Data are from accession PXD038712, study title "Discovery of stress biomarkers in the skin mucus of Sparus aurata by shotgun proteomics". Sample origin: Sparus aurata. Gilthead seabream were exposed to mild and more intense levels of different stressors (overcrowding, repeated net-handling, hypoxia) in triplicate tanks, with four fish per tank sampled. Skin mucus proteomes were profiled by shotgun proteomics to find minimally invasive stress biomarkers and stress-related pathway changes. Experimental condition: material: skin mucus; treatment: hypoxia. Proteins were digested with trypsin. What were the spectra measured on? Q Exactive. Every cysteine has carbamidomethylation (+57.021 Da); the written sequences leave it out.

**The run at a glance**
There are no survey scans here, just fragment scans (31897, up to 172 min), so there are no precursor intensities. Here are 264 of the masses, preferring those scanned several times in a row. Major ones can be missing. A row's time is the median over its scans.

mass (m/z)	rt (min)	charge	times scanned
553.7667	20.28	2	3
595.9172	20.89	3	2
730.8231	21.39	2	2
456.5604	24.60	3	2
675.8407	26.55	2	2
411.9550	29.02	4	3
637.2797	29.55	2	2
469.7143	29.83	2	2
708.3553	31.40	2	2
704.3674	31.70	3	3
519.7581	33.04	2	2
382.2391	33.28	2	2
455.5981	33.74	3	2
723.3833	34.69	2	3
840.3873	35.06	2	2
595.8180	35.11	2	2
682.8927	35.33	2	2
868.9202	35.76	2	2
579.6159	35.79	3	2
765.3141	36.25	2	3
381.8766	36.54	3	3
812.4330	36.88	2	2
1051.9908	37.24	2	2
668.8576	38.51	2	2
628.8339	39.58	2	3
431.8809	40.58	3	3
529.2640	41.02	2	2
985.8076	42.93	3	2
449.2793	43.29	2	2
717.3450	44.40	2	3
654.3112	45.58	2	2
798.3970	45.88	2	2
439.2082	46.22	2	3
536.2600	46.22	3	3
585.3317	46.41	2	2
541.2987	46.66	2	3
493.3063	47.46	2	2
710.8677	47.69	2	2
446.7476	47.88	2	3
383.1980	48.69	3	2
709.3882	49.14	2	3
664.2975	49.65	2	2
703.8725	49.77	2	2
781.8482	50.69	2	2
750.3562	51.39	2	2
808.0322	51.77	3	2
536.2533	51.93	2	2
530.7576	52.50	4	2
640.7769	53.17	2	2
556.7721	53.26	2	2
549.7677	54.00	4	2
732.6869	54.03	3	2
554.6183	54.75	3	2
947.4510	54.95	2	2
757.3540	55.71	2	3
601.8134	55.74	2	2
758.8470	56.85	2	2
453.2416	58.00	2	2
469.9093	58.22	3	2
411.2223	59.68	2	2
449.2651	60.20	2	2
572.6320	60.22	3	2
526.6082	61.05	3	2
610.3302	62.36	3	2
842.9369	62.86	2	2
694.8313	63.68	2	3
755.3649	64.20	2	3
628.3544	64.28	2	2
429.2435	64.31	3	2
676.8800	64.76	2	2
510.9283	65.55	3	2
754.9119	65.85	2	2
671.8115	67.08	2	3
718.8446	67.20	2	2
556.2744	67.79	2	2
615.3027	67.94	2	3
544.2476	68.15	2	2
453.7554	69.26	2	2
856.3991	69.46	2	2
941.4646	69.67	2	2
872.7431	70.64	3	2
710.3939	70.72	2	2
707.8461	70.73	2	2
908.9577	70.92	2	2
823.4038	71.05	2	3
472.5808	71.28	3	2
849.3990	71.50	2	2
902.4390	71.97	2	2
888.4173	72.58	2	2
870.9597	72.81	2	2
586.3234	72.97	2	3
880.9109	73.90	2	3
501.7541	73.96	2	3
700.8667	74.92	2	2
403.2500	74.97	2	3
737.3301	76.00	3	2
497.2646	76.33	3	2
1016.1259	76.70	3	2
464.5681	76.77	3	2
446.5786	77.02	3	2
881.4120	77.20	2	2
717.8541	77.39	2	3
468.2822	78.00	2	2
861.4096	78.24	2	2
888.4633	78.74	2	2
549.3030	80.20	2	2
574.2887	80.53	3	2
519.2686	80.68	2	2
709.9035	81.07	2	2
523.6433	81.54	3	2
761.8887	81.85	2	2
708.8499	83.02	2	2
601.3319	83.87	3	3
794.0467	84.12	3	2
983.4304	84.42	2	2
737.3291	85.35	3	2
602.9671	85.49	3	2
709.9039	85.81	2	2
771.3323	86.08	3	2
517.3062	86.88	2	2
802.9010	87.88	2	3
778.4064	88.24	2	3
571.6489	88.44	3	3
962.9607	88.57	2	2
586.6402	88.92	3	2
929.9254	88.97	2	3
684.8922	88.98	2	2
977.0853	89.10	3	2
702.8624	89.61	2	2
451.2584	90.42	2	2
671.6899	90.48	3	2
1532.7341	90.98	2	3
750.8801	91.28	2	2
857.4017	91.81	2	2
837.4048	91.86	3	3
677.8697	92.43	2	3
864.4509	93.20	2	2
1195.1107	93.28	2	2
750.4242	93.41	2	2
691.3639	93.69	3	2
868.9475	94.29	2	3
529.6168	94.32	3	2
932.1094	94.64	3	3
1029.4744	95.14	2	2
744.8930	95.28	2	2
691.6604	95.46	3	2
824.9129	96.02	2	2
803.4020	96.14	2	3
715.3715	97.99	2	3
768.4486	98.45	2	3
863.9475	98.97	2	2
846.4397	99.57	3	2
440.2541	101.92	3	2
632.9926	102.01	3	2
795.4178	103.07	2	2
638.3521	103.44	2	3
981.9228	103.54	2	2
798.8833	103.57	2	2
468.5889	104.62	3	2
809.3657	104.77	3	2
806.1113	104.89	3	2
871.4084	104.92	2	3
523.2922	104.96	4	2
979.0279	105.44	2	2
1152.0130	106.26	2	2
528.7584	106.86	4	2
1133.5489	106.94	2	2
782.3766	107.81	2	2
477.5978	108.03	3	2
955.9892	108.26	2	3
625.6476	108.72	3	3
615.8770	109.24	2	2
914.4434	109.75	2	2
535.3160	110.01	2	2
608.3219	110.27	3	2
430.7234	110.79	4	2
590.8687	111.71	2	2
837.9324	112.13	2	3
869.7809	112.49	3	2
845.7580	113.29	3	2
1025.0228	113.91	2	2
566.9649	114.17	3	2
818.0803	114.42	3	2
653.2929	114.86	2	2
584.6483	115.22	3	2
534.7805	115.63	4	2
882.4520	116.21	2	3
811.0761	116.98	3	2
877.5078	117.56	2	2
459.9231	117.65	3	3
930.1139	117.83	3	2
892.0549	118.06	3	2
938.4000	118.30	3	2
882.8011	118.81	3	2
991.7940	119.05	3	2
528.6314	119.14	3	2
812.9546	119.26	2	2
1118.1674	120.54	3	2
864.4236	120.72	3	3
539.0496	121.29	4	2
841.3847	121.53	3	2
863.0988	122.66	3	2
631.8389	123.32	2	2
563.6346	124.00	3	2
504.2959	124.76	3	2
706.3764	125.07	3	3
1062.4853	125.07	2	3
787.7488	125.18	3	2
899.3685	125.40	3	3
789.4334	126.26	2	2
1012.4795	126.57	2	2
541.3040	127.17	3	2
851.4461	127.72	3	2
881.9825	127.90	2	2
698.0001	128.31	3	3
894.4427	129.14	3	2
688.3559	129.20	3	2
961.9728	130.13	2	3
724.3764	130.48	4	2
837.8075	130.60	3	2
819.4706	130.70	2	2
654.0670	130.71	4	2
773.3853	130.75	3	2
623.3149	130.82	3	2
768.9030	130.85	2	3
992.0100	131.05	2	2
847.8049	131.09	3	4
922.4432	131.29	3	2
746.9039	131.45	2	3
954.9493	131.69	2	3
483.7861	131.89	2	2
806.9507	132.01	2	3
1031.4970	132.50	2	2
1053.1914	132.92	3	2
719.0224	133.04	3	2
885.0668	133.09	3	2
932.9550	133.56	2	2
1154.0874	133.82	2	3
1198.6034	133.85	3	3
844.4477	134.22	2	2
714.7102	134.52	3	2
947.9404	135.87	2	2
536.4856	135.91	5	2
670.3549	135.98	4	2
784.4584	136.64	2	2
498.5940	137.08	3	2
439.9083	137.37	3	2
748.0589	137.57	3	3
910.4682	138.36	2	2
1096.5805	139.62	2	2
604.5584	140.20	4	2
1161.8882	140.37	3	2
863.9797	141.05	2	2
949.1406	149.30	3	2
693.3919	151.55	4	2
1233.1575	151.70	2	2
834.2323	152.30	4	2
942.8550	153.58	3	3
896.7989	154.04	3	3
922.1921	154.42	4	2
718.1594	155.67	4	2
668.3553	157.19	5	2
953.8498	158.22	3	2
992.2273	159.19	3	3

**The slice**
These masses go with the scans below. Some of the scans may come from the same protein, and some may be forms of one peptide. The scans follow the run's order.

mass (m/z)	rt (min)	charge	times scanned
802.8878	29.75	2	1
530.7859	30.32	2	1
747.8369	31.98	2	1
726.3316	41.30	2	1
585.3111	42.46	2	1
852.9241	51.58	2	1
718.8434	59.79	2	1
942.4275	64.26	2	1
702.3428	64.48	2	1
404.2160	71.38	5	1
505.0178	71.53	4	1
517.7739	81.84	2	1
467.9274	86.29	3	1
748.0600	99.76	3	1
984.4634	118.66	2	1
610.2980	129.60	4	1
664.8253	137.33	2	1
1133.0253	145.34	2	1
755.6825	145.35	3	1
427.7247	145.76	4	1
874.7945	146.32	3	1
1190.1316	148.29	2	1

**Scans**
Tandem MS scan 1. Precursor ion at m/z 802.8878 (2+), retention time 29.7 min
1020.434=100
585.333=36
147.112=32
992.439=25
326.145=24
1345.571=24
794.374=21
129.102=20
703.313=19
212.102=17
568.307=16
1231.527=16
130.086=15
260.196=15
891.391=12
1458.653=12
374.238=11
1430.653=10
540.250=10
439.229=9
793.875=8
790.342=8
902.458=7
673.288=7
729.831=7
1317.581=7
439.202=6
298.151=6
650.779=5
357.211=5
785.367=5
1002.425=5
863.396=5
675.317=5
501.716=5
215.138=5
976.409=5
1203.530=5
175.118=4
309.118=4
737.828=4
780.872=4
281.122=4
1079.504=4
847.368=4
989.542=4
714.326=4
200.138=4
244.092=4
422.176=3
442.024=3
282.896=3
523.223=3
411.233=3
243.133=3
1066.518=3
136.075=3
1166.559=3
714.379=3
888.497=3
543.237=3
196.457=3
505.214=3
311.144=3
Peak annotations: no ion series assigned
Top candidate: none found

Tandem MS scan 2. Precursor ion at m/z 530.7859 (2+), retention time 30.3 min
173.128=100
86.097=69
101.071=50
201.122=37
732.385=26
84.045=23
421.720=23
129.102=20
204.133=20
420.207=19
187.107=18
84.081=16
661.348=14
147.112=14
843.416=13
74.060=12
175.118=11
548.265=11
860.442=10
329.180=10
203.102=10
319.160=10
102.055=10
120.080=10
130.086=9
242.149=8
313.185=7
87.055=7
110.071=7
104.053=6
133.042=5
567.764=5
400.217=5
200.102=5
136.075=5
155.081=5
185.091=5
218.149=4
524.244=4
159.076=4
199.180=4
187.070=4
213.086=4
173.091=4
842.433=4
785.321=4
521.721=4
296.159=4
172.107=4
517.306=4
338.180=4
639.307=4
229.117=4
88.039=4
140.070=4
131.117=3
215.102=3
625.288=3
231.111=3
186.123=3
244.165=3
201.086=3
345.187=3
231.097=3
Peak annotations: {"y1 +K": 147.112, "y2 +G": 204.133, "y3 +D": 319.160, "y4 +T": 420.207, "y5 +Q": 548.265, "y6 +L": 661.348, "y7 +A": 732.385, "y8 +Q": 860.442, "b2 +SL": 201.122, "b3 +Q": 329.180, "b4 +A": 400.217, "y1-H2O": 129.102, "y1-NH3": 130.086, "y2-H2O": 186.123, "y2-NH3": 187.107, "y8-H2O": 842.433, "y8-NH3": 843.416, "y8-H2O^2": 421.720, "a2": 173.128, "QA-CO internal": 172.107, "QA internal": 200.102, "LQ internal": 242.149, "LQA internal": 313.185, "immonium T": 74.060, "immonium Q-NH3": 84.045, "immonium K-NH3": 84.081, "immonium L/I": 86.097, "immonium D": 88.039, "immonium Q": 101.071}
Top candidate: SLQALQTDGK [0.99]

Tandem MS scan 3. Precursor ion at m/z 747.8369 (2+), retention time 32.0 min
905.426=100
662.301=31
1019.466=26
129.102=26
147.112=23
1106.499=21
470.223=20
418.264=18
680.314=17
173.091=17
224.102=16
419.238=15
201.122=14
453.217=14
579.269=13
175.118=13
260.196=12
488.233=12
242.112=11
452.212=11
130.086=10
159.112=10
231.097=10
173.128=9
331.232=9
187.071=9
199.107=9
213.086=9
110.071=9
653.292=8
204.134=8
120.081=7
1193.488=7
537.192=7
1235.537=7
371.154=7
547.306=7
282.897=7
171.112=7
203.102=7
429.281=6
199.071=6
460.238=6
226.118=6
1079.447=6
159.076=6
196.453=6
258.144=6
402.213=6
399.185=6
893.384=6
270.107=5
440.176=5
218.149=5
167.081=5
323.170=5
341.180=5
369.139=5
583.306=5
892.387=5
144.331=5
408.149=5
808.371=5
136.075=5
Peak annotations: {"y1 +R": 175.118, "y3 +PF": 419.238, "y4 +C": 579.269, "y5 +T": 680.314, "y6 +Q": 808.371, "y7 +P": 905.426, "y7^2": 453.217, "y8 +N": 1019.466, "y9 +S": 1106.499, "y10 +E": 1235.537, "b2 +GT": 159.076, "y3-NH3": 402.213, "y5-H2O": 662.301, "b3-H2O": 242.112, "b4-H2O": 371.154, "TT internal": 203.102, "TE-H2O internal": 213.086, "PQ internal": 226.118, "TE internal": 231.097, "immonium F": 120.081}
Top candidate: GTTESNPQTCPFR [0.99]

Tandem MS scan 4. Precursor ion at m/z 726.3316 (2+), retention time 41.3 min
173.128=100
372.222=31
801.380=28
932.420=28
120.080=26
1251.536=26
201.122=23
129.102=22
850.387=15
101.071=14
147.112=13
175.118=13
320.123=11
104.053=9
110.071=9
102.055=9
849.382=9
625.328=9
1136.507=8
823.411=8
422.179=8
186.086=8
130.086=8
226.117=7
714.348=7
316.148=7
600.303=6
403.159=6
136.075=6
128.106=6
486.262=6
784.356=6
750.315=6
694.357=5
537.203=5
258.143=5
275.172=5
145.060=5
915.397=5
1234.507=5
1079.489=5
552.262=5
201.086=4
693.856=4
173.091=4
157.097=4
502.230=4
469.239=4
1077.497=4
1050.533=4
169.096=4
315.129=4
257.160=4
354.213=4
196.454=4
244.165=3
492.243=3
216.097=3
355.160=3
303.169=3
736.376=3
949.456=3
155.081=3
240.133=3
Peak annotations: {"y1 +K": 147.112, "y2 +Q": 275.172, "y3 +P": 372.222, "y4 +N": 486.262, "y5 +N": 600.303, "y6 +N": 714.348, "y7 +S": 801.380, "y8 +M": 932.420, "y9 +F": 1079.489, "y10 +G": 1136.507, "y11 +D": 1251.536, "b2 +TV": 201.122, "b3 +D": 316.148, "y1-H2O": 129.102, "y1-NH3": 130.086, "y2-H2O": 257.160, "y2-NH3": 258.143, "y3-H2O": 354.213, "y4-NH3": 469.239, "y7-NH3": 784.356, "y8-NH3": 915.397, "y11-NH3": 1234.507, "b4-H2O": 355.160, "b5-H2O": 502.230, "a2": 173.128, "PQ internal": 226.117, "DGF internal": 320.123, "immonium Q": 101.071, "immonium M": 104.053, "immonium F": 120.080}
Top candidate: TVDGFMSNNNPQK [0.99]

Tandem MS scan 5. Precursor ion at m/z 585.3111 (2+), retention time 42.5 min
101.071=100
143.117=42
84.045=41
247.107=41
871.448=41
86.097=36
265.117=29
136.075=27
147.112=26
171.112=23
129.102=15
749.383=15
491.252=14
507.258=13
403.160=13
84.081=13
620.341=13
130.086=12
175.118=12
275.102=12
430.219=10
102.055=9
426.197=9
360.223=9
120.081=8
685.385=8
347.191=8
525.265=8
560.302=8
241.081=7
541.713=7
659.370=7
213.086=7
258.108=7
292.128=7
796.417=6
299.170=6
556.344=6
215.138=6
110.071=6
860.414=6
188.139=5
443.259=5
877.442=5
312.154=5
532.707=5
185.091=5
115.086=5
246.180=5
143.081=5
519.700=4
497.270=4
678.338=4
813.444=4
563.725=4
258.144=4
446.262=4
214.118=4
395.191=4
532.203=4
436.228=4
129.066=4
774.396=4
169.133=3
Peak annotations: {"y1 +K": 147.112, "y3 +AE": 347.191, "y4 +V": 446.262, "y5 +N": 560.302, "y6 +V": 659.370, "y7 +D": 774.396, "y8 +P": 871.448, "y8^2": 436.228, "b2 +GL": 171.112, "b3 +Q": 299.170, "y1-H2O": 129.102, "y1-NH3": 130.086, "y2-H2O": 258.144, "y9-H2O^2": 491.252, "b9-NH3": 877.442, "a2": 143.117, "PDV internal": 312.154, "PDVN internal": 426.197, "PDVNV internal": 525.265, "immonium E-H2O": 84.045, "immonium K-NH3": 84.081, "immonium L/I": 86.097, "immonium Q": 101.071, "immonium E": 102.055}
Top candidate: GLQPDVNVAEK [0.99]
Probable second peptide in the scan: EYQELM[+15.9949]NVK/2 at m/z 585.28, with y2 246.180, y3 360.223, y4 507.258, y5 620.341, y6 749.383

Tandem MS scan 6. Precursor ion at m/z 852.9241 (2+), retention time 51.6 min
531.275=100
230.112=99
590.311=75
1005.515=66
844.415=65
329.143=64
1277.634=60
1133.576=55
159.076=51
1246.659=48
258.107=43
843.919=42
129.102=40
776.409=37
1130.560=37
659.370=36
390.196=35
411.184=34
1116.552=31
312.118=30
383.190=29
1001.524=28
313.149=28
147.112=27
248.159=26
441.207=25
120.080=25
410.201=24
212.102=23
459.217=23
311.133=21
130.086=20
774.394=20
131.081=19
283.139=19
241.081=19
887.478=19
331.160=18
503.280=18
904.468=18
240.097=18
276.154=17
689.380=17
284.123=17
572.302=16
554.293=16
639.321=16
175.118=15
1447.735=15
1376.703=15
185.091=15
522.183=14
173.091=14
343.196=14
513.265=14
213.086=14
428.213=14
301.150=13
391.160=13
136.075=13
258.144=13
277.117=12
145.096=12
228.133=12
Peak annotations: {"y1 +K": 147.112, "y2 +T": 248.159, "y5 +PGE": 531.275, "y6 +K": 659.370, "y7 +D": 774.394, "y8 +L": 887.478, "y9 +N": 1001.524, "y10 +E": 1130.560, "y11 +F": 1277.634, "y11^2": 639.321, "y12 +V": 1376.703, "y13 +A": 1447.735, "b2 +QE": 258.107, "b3 +A": 329.143, "b4 +V": 428.213, "y1-H2O": 129.102, "y1-NH3": 130.086, "y5-H2O": 513.265, "b2-H2O": 240.097, "b2-NH3": 241.081, "b3-H2O": 311.133, "b3-NH3": 312.118, "b4-H2O": 410.201, "b4-NH3": 411.184, "a2": 230.112, "a3": 301.150, "precursor-H2O^2": 843.919, "precursor-NH3^2": 844.415, "NL internal": 228.133, "FE internal": 277.117, "PGE internal": 284.123, "FEN internal": 391.160, "immonium F": 120.080}
Top candidate: QEAVFENLDKPGETK [0.99]
Probable second peptide in the scan: SAATQLQTQSVSLNEK/2 at m/z 852.94, with b2 159.076, y2 276.154, b4 331.160, y3 390.196, b5 459.217, y4 503.280, b6 572.302, y5 590.311, y6 689.380, y7 776.409, y8 904.468, y9 1005.515, y10 1133.576, y11 1246.659

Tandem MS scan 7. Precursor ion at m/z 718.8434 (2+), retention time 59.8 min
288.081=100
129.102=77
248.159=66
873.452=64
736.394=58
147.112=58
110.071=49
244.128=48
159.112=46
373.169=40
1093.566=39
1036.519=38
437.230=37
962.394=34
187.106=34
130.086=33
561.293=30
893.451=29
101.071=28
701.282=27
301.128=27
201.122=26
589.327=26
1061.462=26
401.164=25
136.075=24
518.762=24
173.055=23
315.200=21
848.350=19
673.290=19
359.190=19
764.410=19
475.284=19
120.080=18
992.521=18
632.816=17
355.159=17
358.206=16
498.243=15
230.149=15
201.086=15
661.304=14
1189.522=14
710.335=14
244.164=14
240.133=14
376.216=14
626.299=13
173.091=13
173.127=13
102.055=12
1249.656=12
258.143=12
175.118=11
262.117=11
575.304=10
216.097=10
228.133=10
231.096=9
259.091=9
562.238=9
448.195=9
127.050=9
Peak annotations: {"y1 +K": 147.112, "y2 +T": 248.159, "y3 +Q": 376.216, "y4 +V": 475.284, "y5 +N": 589.327, "y6 +F": 736.394, "y7 +H": 873.452, "y7^2": 437.230, "y8 +Y": 1036.519, "y8^2": 518.762, "y9^2 +I": 575.304, "y10^2 +D": 632.816, "b2 +GD": 173.055, "b3 +D": 288.081, "b4 +I": 401.164, "b6 +YH": 701.282, "b7 +F": 848.350, "b8 +N": 962.394, "b9 +V": 1061.462, "b10 +Q": 1189.522, "y1-H2O": 129.102, "y1-NH3": 130.086, "y2-H2O": 230.149, "y3-H2O": 358.206, "y3-NH3": 359.190, "a4": 373.169, "a6": 673.290, "VQ internal": 228.133, "FN internal": 262.117, "YH internal": 301.128, "YHF internal": 448.195, "HFNV internal": 498.243, "YHFN internal": 562.238, "immonium Q": 101.071, "immonium H": 110.071, "immonium F": 120.080, "immonium Y": 136.075}
Top candidate: GDDIYHFNVQTK [0.99]

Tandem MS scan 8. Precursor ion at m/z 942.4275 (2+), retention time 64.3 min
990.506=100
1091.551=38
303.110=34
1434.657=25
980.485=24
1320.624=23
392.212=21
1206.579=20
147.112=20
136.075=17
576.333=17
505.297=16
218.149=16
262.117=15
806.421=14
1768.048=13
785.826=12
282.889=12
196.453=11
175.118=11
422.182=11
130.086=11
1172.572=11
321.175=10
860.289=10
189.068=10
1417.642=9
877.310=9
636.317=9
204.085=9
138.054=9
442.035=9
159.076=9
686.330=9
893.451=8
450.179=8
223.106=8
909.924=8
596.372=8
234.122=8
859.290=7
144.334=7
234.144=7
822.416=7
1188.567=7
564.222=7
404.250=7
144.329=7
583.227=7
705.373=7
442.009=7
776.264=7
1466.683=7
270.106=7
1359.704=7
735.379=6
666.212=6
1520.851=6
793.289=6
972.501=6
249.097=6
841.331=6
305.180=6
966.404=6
Peak annotations: {"y1 +K": 147.112, "y2 +A": 218.149, "y3 +S": 305.180, "y4 +S": 392.212, "y5 +L": 505.297, "y6 +A": 576.333, "y7 +E": 705.373, "y8 +T": 806.421, "y9 +S": 893.451, "y10 +P": 990.506, "y11 +T": 1091.551, "y12 +D": 1206.579, "y13 +N": 1320.624, "y14 +N": 1434.657, "b2 +MG": 189.068, "b3 +N": 303.110, "b4 +F": 450.179, "b5 +N": 564.222, "b7 +ND": 793.289, "y1-NH3": 130.086, "y10-H2O": 972.501, "y12-H2O": 1188.567, "y14-NH3": 1417.642, "b7-NH3": 776.264, "b8-NH3": 877.310, "a4": 422.182, "SA internal": 159.076, "NF-CO internal": 234.122, "NF internal": 262.117}
Top candidate: MGNFNNDTPSTEALSSAK [0.99]

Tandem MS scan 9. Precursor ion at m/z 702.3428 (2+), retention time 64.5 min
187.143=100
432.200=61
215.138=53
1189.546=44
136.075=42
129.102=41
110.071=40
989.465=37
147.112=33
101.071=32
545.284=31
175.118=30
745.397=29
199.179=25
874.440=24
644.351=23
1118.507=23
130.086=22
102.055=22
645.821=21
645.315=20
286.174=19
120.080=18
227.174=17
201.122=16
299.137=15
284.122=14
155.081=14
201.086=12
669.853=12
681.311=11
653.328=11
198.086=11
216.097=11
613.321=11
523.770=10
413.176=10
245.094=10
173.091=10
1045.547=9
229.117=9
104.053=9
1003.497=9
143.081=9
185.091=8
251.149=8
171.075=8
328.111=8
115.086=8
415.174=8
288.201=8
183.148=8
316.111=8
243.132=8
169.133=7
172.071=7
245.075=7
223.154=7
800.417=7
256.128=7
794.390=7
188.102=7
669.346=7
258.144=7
Peak annotations: {"y1 +R": 175.118, "y3 +PC": 432.200, "y4 +L": 545.284, "y5 +V": 644.351, "y6 +T": 745.397, "y7 +E": 874.440, "y8 +D": 989.465, "y9 +E": 1118.507, "y10 +A": 1189.546, "b2 +TL": 215.138, "b3 +A": 286.174, "y3-NH3": 415.174, "a2": 187.143, "AE-CO internal": 173.091, "AE internal": 201.086, "TV internal": 201.122, "ED internal": 245.075, "AED internal": 316.111, "immonium E": 102.055}
Top candidate: TLAEDETVLPCR [0.99]

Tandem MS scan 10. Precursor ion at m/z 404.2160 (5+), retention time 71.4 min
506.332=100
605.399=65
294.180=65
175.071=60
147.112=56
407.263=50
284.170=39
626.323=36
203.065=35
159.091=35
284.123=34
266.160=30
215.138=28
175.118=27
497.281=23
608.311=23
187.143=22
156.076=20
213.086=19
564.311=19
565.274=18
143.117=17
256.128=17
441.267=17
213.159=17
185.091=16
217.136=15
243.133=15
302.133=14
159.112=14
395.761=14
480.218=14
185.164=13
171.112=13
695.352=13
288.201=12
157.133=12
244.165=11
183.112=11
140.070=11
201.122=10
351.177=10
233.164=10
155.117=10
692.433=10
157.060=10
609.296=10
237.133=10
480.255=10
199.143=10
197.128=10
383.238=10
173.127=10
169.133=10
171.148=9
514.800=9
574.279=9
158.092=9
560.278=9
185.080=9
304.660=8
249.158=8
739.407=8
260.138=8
Peak annotations: {"y1 +K": 147.112, "y2 +H": 284.170, "y3 +V": 383.238, "y4 +N": 497.281, "y5 +E": 626.323, "y6 +I": 739.407, "b2 +IE": 243.133, "y2-H2O": 266.160, "y4-NH3": 480.255, "y5-H2O": 608.311, "y5-NH3": 609.296, "y5-H2O^2": 304.660, "a2": 215.138, "NVH internal": 351.177, "ENVH internal": 480.218, "immonium W": 159.091}
Top candidate: IETWHKPDLGTIENVHK [0.90]
Probable second peptide in the scan: DSVVLFK/2 at m/z 404.23, with b2 203.065, y2 294.180, b3 302.133, y3 407.263, y4 506.332, y5 605.399, y6 692.433

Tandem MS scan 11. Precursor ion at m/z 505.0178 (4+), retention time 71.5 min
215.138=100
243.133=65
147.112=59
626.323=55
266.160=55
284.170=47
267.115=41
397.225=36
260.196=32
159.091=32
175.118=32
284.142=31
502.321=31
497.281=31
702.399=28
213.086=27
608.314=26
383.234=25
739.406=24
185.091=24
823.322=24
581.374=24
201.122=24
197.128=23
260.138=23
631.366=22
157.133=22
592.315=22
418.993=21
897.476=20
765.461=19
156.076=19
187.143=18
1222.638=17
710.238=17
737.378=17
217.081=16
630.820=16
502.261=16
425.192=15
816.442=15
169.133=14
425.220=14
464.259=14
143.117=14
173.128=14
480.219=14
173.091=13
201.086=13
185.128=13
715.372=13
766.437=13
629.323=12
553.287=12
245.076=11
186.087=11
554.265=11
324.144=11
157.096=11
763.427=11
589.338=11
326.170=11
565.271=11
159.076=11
The same neutral mass as scan 10, in a different charge state and at about the same time. Recurring here: scan 10's b2, y1, y2, y3, y4, y5 and y6.
Peak annotations: {"y1 +K": 147.112, "y2 +H": 284.170, "y3 +V": 383.234, "y4 +N": 497.281, "y5 +E": 626.323, "y6 +I": 739.406, "y8 +GT": 897.476, "y11 +PDL": 1222.638, "y15^3": 592.315, "b2 +IE": 243.133, "y2-H2O": 266.160, "y5-H2O": 608.314, "b3-H2O": 326.170, "b11-H2O^2": 630.820, "a2": 215.138, "TWH internal": 425.192, "ENVH internal": 480.219, "TWHK internal": 553.287, "immonium W": 159.091}
Top candidate: IETWHKPDLGTIENVHK [0.99]

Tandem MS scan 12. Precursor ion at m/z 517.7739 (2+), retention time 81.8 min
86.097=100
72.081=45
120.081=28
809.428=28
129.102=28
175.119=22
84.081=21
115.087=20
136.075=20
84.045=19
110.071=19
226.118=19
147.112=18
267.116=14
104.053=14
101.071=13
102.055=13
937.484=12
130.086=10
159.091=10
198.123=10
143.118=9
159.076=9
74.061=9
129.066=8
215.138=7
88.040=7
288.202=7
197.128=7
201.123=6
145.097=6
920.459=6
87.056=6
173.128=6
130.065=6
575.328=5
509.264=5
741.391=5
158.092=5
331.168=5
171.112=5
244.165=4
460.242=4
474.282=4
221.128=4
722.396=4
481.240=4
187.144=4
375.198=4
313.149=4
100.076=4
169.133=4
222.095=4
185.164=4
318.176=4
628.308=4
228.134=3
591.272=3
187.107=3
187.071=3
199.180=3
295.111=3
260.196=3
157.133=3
Peak annotations: {"y1 +R": 175.119, "y2 +I": 288.202, "y3 +W": 474.282, "y4 +T": 575.328, "y5 +F": 722.396, "y6 +S": 809.428, "y7 +Q": 937.484, "b2 +PQ": 226.118, "b3 +S": 313.149, "y1-NH3": 158.092, "y7-NH3": 920.459, "y7-H2O^2": 460.242, "a2": 198.123, "precursor-NH3^2": 509.264, "immonium T": 74.061, "immonium Q-NH3": 84.045, "immonium L/I": 86.097, "immonium Q": 101.071, "immonium F": 120.081, "immonium W": 159.091}
Top candidate: PQSFTWIR [0.99]

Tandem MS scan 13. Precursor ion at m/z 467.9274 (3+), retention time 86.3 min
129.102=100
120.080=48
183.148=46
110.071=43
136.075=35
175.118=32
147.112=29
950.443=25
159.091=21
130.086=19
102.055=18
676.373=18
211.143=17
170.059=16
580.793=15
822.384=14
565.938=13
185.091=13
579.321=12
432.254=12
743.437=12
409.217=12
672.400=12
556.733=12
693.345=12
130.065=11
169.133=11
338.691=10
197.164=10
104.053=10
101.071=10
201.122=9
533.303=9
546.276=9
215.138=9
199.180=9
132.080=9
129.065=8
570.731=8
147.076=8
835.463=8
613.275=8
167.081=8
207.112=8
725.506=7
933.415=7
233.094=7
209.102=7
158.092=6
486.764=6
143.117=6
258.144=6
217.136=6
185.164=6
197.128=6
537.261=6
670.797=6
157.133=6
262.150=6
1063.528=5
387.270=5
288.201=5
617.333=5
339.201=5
Peak annotations: {"y1 +R": 175.118, "y2 +S": 262.150, "y3 +F": 409.217, "y4 +H": 546.276, "y5 +F": 693.345, "y6 +E": 822.384, "y7 +Q": 950.443, "y8 +I": 1063.528, "y9^2 +P": 580.793, "y1-NH3": 158.092, "y7-NH3": 933.415, "PIQ internal": 339.201, "immonium Q": 101.071, "immonium E": 102.055, "immonium H": 110.071, "immonium F": 120.080}
Top candidate: KLPIQEFHFSR [0.99]

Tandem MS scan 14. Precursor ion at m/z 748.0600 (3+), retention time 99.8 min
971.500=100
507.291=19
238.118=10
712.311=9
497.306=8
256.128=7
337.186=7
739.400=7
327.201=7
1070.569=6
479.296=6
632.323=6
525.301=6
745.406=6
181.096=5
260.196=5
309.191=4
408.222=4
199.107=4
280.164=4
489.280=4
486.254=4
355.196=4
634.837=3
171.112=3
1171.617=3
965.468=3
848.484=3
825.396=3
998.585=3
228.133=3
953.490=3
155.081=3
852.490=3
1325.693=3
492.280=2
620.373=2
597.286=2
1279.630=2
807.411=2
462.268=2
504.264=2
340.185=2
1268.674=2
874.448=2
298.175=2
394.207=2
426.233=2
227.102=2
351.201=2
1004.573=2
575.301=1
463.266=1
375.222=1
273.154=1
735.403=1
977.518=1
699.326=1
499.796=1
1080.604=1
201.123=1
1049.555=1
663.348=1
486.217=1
Peak annotations: no ion series assigned
Top candidate: unassigned
A peptide near this m/z would explain some peaks: GLGPTVPELGAEDLK/2 at m/z 748.40, with b2 171.112, b3 228.133, y2 260.196, y3 375.222, b5 426.233, y4 504.264, b6 525.301, y5 575.301, y6 632.323, y7 745.406, y8 874.448, y9 971.500, y10 1070.569, y11 1171.617, y12 1268.674, y13 1325.693

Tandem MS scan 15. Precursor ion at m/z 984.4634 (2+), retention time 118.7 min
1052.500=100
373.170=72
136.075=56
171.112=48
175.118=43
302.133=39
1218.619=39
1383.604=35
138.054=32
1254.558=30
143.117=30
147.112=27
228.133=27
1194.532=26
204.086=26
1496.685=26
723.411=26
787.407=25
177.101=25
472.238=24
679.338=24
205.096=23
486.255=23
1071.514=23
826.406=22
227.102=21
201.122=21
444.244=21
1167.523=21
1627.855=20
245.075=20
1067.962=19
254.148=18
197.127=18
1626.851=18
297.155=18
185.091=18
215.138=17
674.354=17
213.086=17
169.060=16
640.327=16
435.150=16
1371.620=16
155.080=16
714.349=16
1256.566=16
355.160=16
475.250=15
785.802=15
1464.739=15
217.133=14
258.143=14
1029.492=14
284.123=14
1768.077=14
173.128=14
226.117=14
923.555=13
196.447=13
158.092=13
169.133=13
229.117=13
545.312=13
Peak annotations: {"y1 +K": 147.112, "y4 +EQA": 475.250, "y6 +GF": 679.338, "y7 +F": 826.406, "y9 +PE": 1052.500, "y10 +D": 1167.523, "y11 +S": 1254.558, "y12 +E": 1383.604, "y13 +L": 1496.685, "b2 +AV": 171.112, "b3 +S": 258.143, "b4 +D": 373.170, "b5 +V": 472.238, "y2-NH3": 201.122, "b4-H2O": 355.160, "a2": 143.117, "a5": 444.244, "VSD-H2O internal": 284.123, "VSD internal": 302.133}
Top candidate: AVSDVLESDPEFGFEQAK [0.99]

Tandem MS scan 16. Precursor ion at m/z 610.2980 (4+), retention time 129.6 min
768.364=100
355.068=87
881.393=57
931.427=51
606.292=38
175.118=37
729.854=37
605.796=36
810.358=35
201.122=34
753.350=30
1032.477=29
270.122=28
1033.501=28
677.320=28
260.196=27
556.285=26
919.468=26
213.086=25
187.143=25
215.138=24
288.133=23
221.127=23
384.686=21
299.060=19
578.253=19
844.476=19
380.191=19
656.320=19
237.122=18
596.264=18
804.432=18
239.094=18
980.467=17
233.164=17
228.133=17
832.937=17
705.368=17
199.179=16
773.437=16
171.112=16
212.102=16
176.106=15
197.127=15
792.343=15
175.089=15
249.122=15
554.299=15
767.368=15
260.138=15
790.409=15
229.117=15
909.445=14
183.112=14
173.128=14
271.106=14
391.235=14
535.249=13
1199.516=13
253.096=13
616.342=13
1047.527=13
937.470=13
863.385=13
Peak annotations: {"y2 +IK": 260.196, "y3 +M": 391.235, "y4 +Y": 554.299, "y6 +HL": 804.432, "y7 +D": 919.468, "y8 +Q": 1047.527, "y9^2 +Y": 605.796, "y10^2 +T": 656.320, "y11^2 +F": 729.854, "b3 +ELH": 380.191, "b5 +SE": 596.264, "b7 +VD": 810.358, "b8 +A": 881.393, "b9 +V": 980.467, "b5-H2O": 578.253, "b6-H2O": 677.320, "b7-H2O": 792.343, "b8-H2O": 863.385, "a2": 215.138}
Top candidate: ELHSEVDAVFTYQDHLYMIK [0.99]

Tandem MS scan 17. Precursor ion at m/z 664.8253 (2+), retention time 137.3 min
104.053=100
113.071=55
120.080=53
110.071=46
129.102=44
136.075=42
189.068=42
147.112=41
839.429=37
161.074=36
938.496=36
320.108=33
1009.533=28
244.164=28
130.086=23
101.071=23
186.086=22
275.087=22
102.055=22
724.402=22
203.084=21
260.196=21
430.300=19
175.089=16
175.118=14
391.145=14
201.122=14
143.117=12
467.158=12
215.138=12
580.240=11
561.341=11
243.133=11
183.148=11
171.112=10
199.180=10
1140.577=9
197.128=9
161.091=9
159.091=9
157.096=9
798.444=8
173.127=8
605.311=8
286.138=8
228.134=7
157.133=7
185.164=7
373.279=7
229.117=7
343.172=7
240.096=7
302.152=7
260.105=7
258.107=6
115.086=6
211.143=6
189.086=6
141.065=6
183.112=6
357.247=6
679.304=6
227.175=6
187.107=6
Peak annotations: {"y1 +K": 147.112, "y2 +L": 260.196, "y3 +L": 373.279, "y4 +G": 430.300, "y5 +M": 561.341, "y6 +Y": 724.402, "y7 +D": 839.429, "y8 +V": 938.496, "y9 +A": 1009.533, "y10 +M": 1140.577, "b2 +GM": 189.068, "b3 +M": 320.108, "b4 +A": 391.145, "y1-H2O": 129.102, "y1-NH3": 130.086, "a2": 161.074, "AV-CO internal": 143.117, "AV internal": 171.112, "MA-CO internal": 175.089, "LL-CO internal": 199.180, "MA internal": 203.084, "LL internal": 227.175, "AVD internal": 286.138, "MAV internal": 302.152, "DYMG internal": 467.158, "immonium M": 104.053, "immonium Y": 136.075}
Top candidate: GMMAVDYMGLLK [0.99]

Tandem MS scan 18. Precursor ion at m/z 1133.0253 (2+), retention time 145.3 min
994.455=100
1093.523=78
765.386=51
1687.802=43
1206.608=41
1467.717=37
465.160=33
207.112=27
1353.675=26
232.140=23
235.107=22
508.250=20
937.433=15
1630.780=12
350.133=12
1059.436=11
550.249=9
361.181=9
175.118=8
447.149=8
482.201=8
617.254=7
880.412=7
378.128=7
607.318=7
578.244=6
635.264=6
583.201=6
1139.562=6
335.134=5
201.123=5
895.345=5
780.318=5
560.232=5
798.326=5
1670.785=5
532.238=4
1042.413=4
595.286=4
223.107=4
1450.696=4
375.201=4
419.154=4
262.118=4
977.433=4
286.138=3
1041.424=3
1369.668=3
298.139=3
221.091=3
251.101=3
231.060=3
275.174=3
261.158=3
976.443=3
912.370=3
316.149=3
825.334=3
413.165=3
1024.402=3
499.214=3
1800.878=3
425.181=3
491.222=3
Peak annotations: {"y1 +R": 175.118, "y2 +G": 232.140, "y3 +E": 361.181, "y4 +F": 508.250, "y5 +V": 607.318, "y7 +GT": 765.386, "y8 +D": 880.412, "y9 +G": 937.433, "y10 +G": 994.455, "y11 +V": 1093.523, "y12 +I": 1206.608, "y13 +F": 1353.675, "y14 +N": 1467.717, "y15 +Y": 1630.780, "y16 +G": 1687.802, "y17 +I": 1800.878, "b2 +SF": 235.107, "b3 +D": 350.133, "b4 +D": 465.160, "b5 +I": 578.244, "b6 +G": 635.264, "b7 +Y": 798.326, "b8 +N": 912.370, "b9 +F": 1059.436, "y4-NH3": 491.222, "y10-H2O": 976.443, "y10-NH3": 977.433, "y14-NH3": 1450.696, "y16-NH3": 1670.785, "b4-H2O": 447.149, "b5-H2O": 560.232, "b6-H2O": 617.254, "b7-H2O": 780.318, "b8-NH3": 895.345, "b9-H2O": 1041.424, "b9-NH3": 1042.413, "a2": 207.112, "a5": 550.249, "TV internal": 201.123, "GY internal": 221.091, "DD internal": 231.060, "FI internal": 261.158, "NF internal": 262.118, "DIG internal": 286.138, "GYN internal": 335.134, "NFI internal": 375.201, "FDD internal": 378.128, "YNF internal": 425.181, "GYNF internal": 482.201}
Top candidate: SFDDIGYNFIVGGDGTVFEGR [0.99]

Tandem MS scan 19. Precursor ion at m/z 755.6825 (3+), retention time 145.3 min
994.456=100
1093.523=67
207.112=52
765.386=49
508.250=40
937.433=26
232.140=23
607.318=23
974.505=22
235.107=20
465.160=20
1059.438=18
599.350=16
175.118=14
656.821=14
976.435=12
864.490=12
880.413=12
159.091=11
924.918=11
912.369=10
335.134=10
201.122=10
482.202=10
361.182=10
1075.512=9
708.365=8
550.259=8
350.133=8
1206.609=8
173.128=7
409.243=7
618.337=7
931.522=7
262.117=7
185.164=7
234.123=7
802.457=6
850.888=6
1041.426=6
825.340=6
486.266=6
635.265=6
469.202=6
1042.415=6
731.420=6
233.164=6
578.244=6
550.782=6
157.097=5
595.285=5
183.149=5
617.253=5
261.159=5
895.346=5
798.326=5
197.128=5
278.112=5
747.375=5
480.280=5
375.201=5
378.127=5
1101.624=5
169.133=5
The same neutral mass as scan 18, at another charge and at about the same time. Shared peaks include that scan's y4, y5, y7, y8, y9, y10, y11 and y12.
Peak annotations: {"y1 +R": 175.118, "y2 +G": 232.140, "y3 +E": 361.182, "y4 +F": 508.250, "y5 +V": 607.318, "y6 +T": 708.365, "y7 +G": 765.386, "y8 +D": 880.413, "y9 +G": 937.433, "y10 +G": 994.456, "y11 +V": 1093.523, "y12 +I": 1206.609, "b2 +SF": 235.107, "b3 +D": 350.133, "b4 +D": 465.160, "b5 +I": 578.244, "b6 +G": 635.265, "b7 +Y": 798.326, "b8 +N": 912.369, "b9 +F": 1059.438, "y7-H2O": 747.375, "y11-H2O": 1075.512, "b6-H2O": 617.253, "b8-NH3": 895.346, "b9-H2O": 1041.426, "b9-NH3": 1042.415, "a2": 207.112, "VG internal": 157.097, "TV-CO internal": 173.128, "TV internal": 201.122, "FI-CO internal": 233.164, "NF-CO internal": 234.123, "FI internal": 261.159, "NF internal": 262.117, "YN internal": 278.112, "GYN internal": 335.134, "NFI internal": 375.201, "FDD internal": 378.127, "GYNF internal": 482.202}
Top candidate: SFDDIGYNFIVGGDGTVFEGR [0.90]

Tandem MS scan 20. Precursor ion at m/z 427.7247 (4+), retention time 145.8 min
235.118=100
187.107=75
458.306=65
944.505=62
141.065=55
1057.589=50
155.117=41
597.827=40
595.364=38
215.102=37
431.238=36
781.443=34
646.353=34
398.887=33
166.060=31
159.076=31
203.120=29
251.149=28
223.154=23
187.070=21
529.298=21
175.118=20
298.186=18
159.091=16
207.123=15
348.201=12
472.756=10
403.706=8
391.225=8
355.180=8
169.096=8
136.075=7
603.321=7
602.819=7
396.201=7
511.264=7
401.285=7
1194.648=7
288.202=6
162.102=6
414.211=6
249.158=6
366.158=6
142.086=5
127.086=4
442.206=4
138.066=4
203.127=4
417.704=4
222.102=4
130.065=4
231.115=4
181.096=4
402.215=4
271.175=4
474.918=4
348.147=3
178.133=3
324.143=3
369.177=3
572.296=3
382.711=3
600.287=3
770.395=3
Peak annotations: {"y1 +R": 175.118, "y2 +L": 288.202, "y3 +L": 401.285, "y4 +G": 458.306, "y5 +H": 595.364, "y5^2": 298.186, "y6 +W": 781.443, "y6^2": 391.225, "y7 +Y": 944.505, "y7^2": 472.756, "y8 +L": 1057.589, "y8^2": 529.298, "y9 +H": 1194.648, "y9^2": 597.827, "y9^3": 398.887, "y10^2 +P": 646.353, "y10^3": 431.238, "y11^3 +M": 474.918, "b2 +AD": 187.070, "y2-NH3": 271.175, "y6-NH3^2": 382.711, "a2": 159.076, "DV-CO internal": 187.107, "VM-CO internal": 203.120, "PH-CO internal": 207.123, "DV internal": 215.102, "HL-CO internal": 223.154, "VM internal": 231.115, "PH internal": 235.118, "HL internal": 251.149, "WH internal": 324.143, "PHL internal": 348.201, "MPH internal": 366.158, "HLY internal": 414.211, "PHLY internal": 511.264, "HLYW internal": 600.287, "immonium Y": 136.075, "immonium W": 159.091}
Top candidate: ADVMPHLYWHGLLR [0.99]

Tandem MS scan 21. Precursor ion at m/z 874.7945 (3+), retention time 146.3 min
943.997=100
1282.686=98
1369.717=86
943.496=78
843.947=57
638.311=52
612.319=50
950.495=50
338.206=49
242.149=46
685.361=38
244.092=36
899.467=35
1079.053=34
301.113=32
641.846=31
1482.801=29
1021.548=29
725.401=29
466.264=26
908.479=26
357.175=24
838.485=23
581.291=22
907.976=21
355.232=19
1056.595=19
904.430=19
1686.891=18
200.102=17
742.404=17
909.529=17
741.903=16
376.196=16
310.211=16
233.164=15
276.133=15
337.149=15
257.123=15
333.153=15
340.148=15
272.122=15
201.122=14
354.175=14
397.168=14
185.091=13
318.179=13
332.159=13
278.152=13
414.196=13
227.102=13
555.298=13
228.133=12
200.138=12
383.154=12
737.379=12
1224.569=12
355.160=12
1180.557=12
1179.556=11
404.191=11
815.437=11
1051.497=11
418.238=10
Peak annotations: {"y3 +RDK": 418.238, "y4 +H": 555.298, "y4^2": 278.152, "y5 +G": 612.319, "y6 +L": 725.401, "y7 +L": 838.485, "y8 +A": 909.529, "y9 +F": 1056.595, "y11 +PE": 1282.686, "y11^2": 641.846, "y12 +S": 1369.717, "y12^2": 685.361, "y13 +I": 1482.801, "y13^2": 741.903, "y14^2 +F": 815.437, "y15 +G": 1686.891, "y15^2": 843.947, "y16^2 +Q": 907.976, "y17^2 +A": 943.496, "y19^2 +GV": 1021.548, "y20^2 +D": 1079.053, "b3 +[-17.0265]-QLL": 338.206, "b4 +Q": 466.264, "b5 +D": 581.291, "b6 +G": 638.311, "b7 +V": 737.379, "y16-NH3^2": 899.467, "a3": 310.211, "SP internal": 185.091, "AQ internal": 200.102, "IS internal": 201.122, "PE internal": 227.102, "GVA internal": 228.133, "LQ internal": 242.149, "QD internal": 244.092, "AQG internal": 257.123, "DGV internal": 272.122, "QDG internal": 301.113, "GFI internal": 318.179, "QGF internal": 333.153, "LLQ internal": 355.232, "LQD internal": 357.175, "AQGF internal": 404.191, "LQDG internal": 414.196, "y13^2 isotope": 742.404, "y16^2 isotope": 908.479, "y17^2 isotope": 943.997}
Top candidate: [-17.0265]-QLLQDGVAQGFISPEFALLGHRDK [0.99]

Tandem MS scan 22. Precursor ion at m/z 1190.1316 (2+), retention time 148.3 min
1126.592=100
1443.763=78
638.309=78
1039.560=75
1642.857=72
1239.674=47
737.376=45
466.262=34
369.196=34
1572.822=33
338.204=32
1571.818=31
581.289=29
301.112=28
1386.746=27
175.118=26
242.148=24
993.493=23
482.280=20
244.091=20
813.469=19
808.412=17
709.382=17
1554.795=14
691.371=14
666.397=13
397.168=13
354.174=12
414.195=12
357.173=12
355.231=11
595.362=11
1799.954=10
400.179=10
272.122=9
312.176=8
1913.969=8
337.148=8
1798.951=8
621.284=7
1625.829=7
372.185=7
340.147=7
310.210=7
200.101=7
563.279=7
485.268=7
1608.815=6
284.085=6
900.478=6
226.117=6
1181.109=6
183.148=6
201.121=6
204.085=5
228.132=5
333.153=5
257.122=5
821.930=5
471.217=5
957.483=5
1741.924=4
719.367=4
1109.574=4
Relative to scan 21, the neutral mass is about 243.11 Da lighter. Shared peaks include scan 21's b3, b4, b5, b6 and b7. Shifted by that mass: scan 21's y4 to 312.176 (y2 here), y5 to 369.196 (y3 here), y6 to 482.280 (y4 here), y7 to 595.362 (y5 here), y9 to 813.469 (y7 here).
Peak annotations: {"y1 +R": 175.118, "y2 +H": 312.176, "y3 +G": 369.196, "y4 +L": 482.280, "y5 +L": 595.362, "y6 +A": 666.397, "y7 +F": 813.469, "y9 +PE": 1039.560, "y10 +S": 1126.592, "y11 +I": 1239.674, "y12 +F": 1386.746, "y13 +G": 1443.763, "y14 +Q": 1571.818, "y15 +A": 1642.857, "y15^2": 821.930, "y16 +V": 1741.924, "y17 +G": 1798.951, "y18 +D": 1913.969, "y18^2": 957.483, "b3 +[-17.0265]-QLL": 338.204, "b4 +Q": 466.262, "b5 +D": 581.289, "b6 +G": 638.309, "b7 +V": 737.376, "b8 +A": 808.412, "b10 +QG": 993.493, "y10-NH3": 1109.574, "y14-NH3": 1554.795, "y15-NH3": 1625.829, "b5-H2O": 563.279, "b6-NH3": 621.284, "b7-H2O": 719.367, "a3": 310.210, "a7": 709.382, "precursor-H2O^2": 1181.109, "AQ internal": 200.101, "IS internal": 201.121, "GVA internal": 228.132, "LQ internal": 242.148, "QD internal": 244.091, "AQG internal": 257.122, "DGV internal": 272.122, "QDG internal": 301.112, "QGF internal": 333.153, "LLQ internal": 355.231, "LQD internal": 357.173, "QDGV internal": 400.179, "LQDG internal": 414.195, "y14 isotope": 1572.822, "y17 isotope": 1799.954}
Top candidate: [-17.0265]-QLLQDGVAQGFISPEFALLGHR [0.99]

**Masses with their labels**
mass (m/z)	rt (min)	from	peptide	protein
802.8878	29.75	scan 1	unlabelled	-
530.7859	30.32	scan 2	SLQALQTDGK	VPS25
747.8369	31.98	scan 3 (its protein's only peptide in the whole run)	GTTESNPQTCPFR	Retinoic acid receptor responder protein 2 (A0A671Y6D7) (rests on one peptide)
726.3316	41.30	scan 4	TVDGFMSNNNPQK	Torsin (A0A671WC14)
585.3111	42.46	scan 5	GLQPDVNVAEK	Torsin (A0A671WC14)
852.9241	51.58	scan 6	QEAVFENLDKPGETK	SQOR
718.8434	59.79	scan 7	GDDIYHFNVQTK	hpxa
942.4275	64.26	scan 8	MGNFNNDTPSTEALSSAK	pglyrp5
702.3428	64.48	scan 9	TLAEDETVLPCR	nectin4a
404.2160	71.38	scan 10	IETWHKPDLGTIENVHK	Phosphatidylinositol transfer protein beta isoform (A0A671YA58)
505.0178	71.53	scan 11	IETWHKPDLGTIENVHK	Phosphatidylinositol transfer protein beta isoform (A0A671YA58)
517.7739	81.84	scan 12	PQSFTWIR	nectin4a
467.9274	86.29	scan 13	KLPIQEFHFSR	FEN1
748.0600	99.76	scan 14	unlabelled	-
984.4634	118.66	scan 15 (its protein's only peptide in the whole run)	AVSDVLESDPEFGFEQAK	PANK4 (rests on one peptide)
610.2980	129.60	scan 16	ELHSEVDAVFTYQDHLYMIK	hpxa
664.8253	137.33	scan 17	GMMAVDYMGLLK	Inosine-uridine preferring nucleoside hydrolase-like (A0A671UFI0)
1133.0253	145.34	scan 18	SFDDIGYNFIVGGDGTVFEGR	pglyrp5
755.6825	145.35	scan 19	SFDDIGYNFIVGGDGTVFEGR	pglyrp5
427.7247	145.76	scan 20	ADVMPHLYWHGLLR	SQOR
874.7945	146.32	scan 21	[-17.0265]-QLLQDGVAQGFISPEFALLGHRDK	pglyrp5
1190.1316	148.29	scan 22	[-17.0265]-QLLQDGVAQGFISPEFALLGHR	pglyrp5

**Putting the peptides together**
- Scans 4 and 5: 2 peptides of Torsin (LOC115592268, A0A671WC14). These scans cover residues 80-92 and 286-296 of its 326 residues.
- Scans 6 and 20: 2 peptides of Sulfide:quinone oxidoreductase, mitochondrial (SQOR, A0A671WFM4). These scans cover residues 329-343 and 477-490 of its 508 residues.
- Scans 7 and 16: 2 peptides of Hemopexin (hpxa, A0A671W147). These scans cover residues 154-165 and 281-300 of its 425 residues.
- Scans 8, 18, 19, 21 and 22: 4 peptides of Peptidoglycan recognition protein 5 (pglyrp5, A0A671V1U8). These scans cover residues 64-84 and 106-147 of its 168 residues.
- Scans 9 and 12: 2 peptides of Ig-like domain-containing protein (nectin4a, A0A671U6F7). These scans cover residues 33-44 and 262-269 of its 611 residues.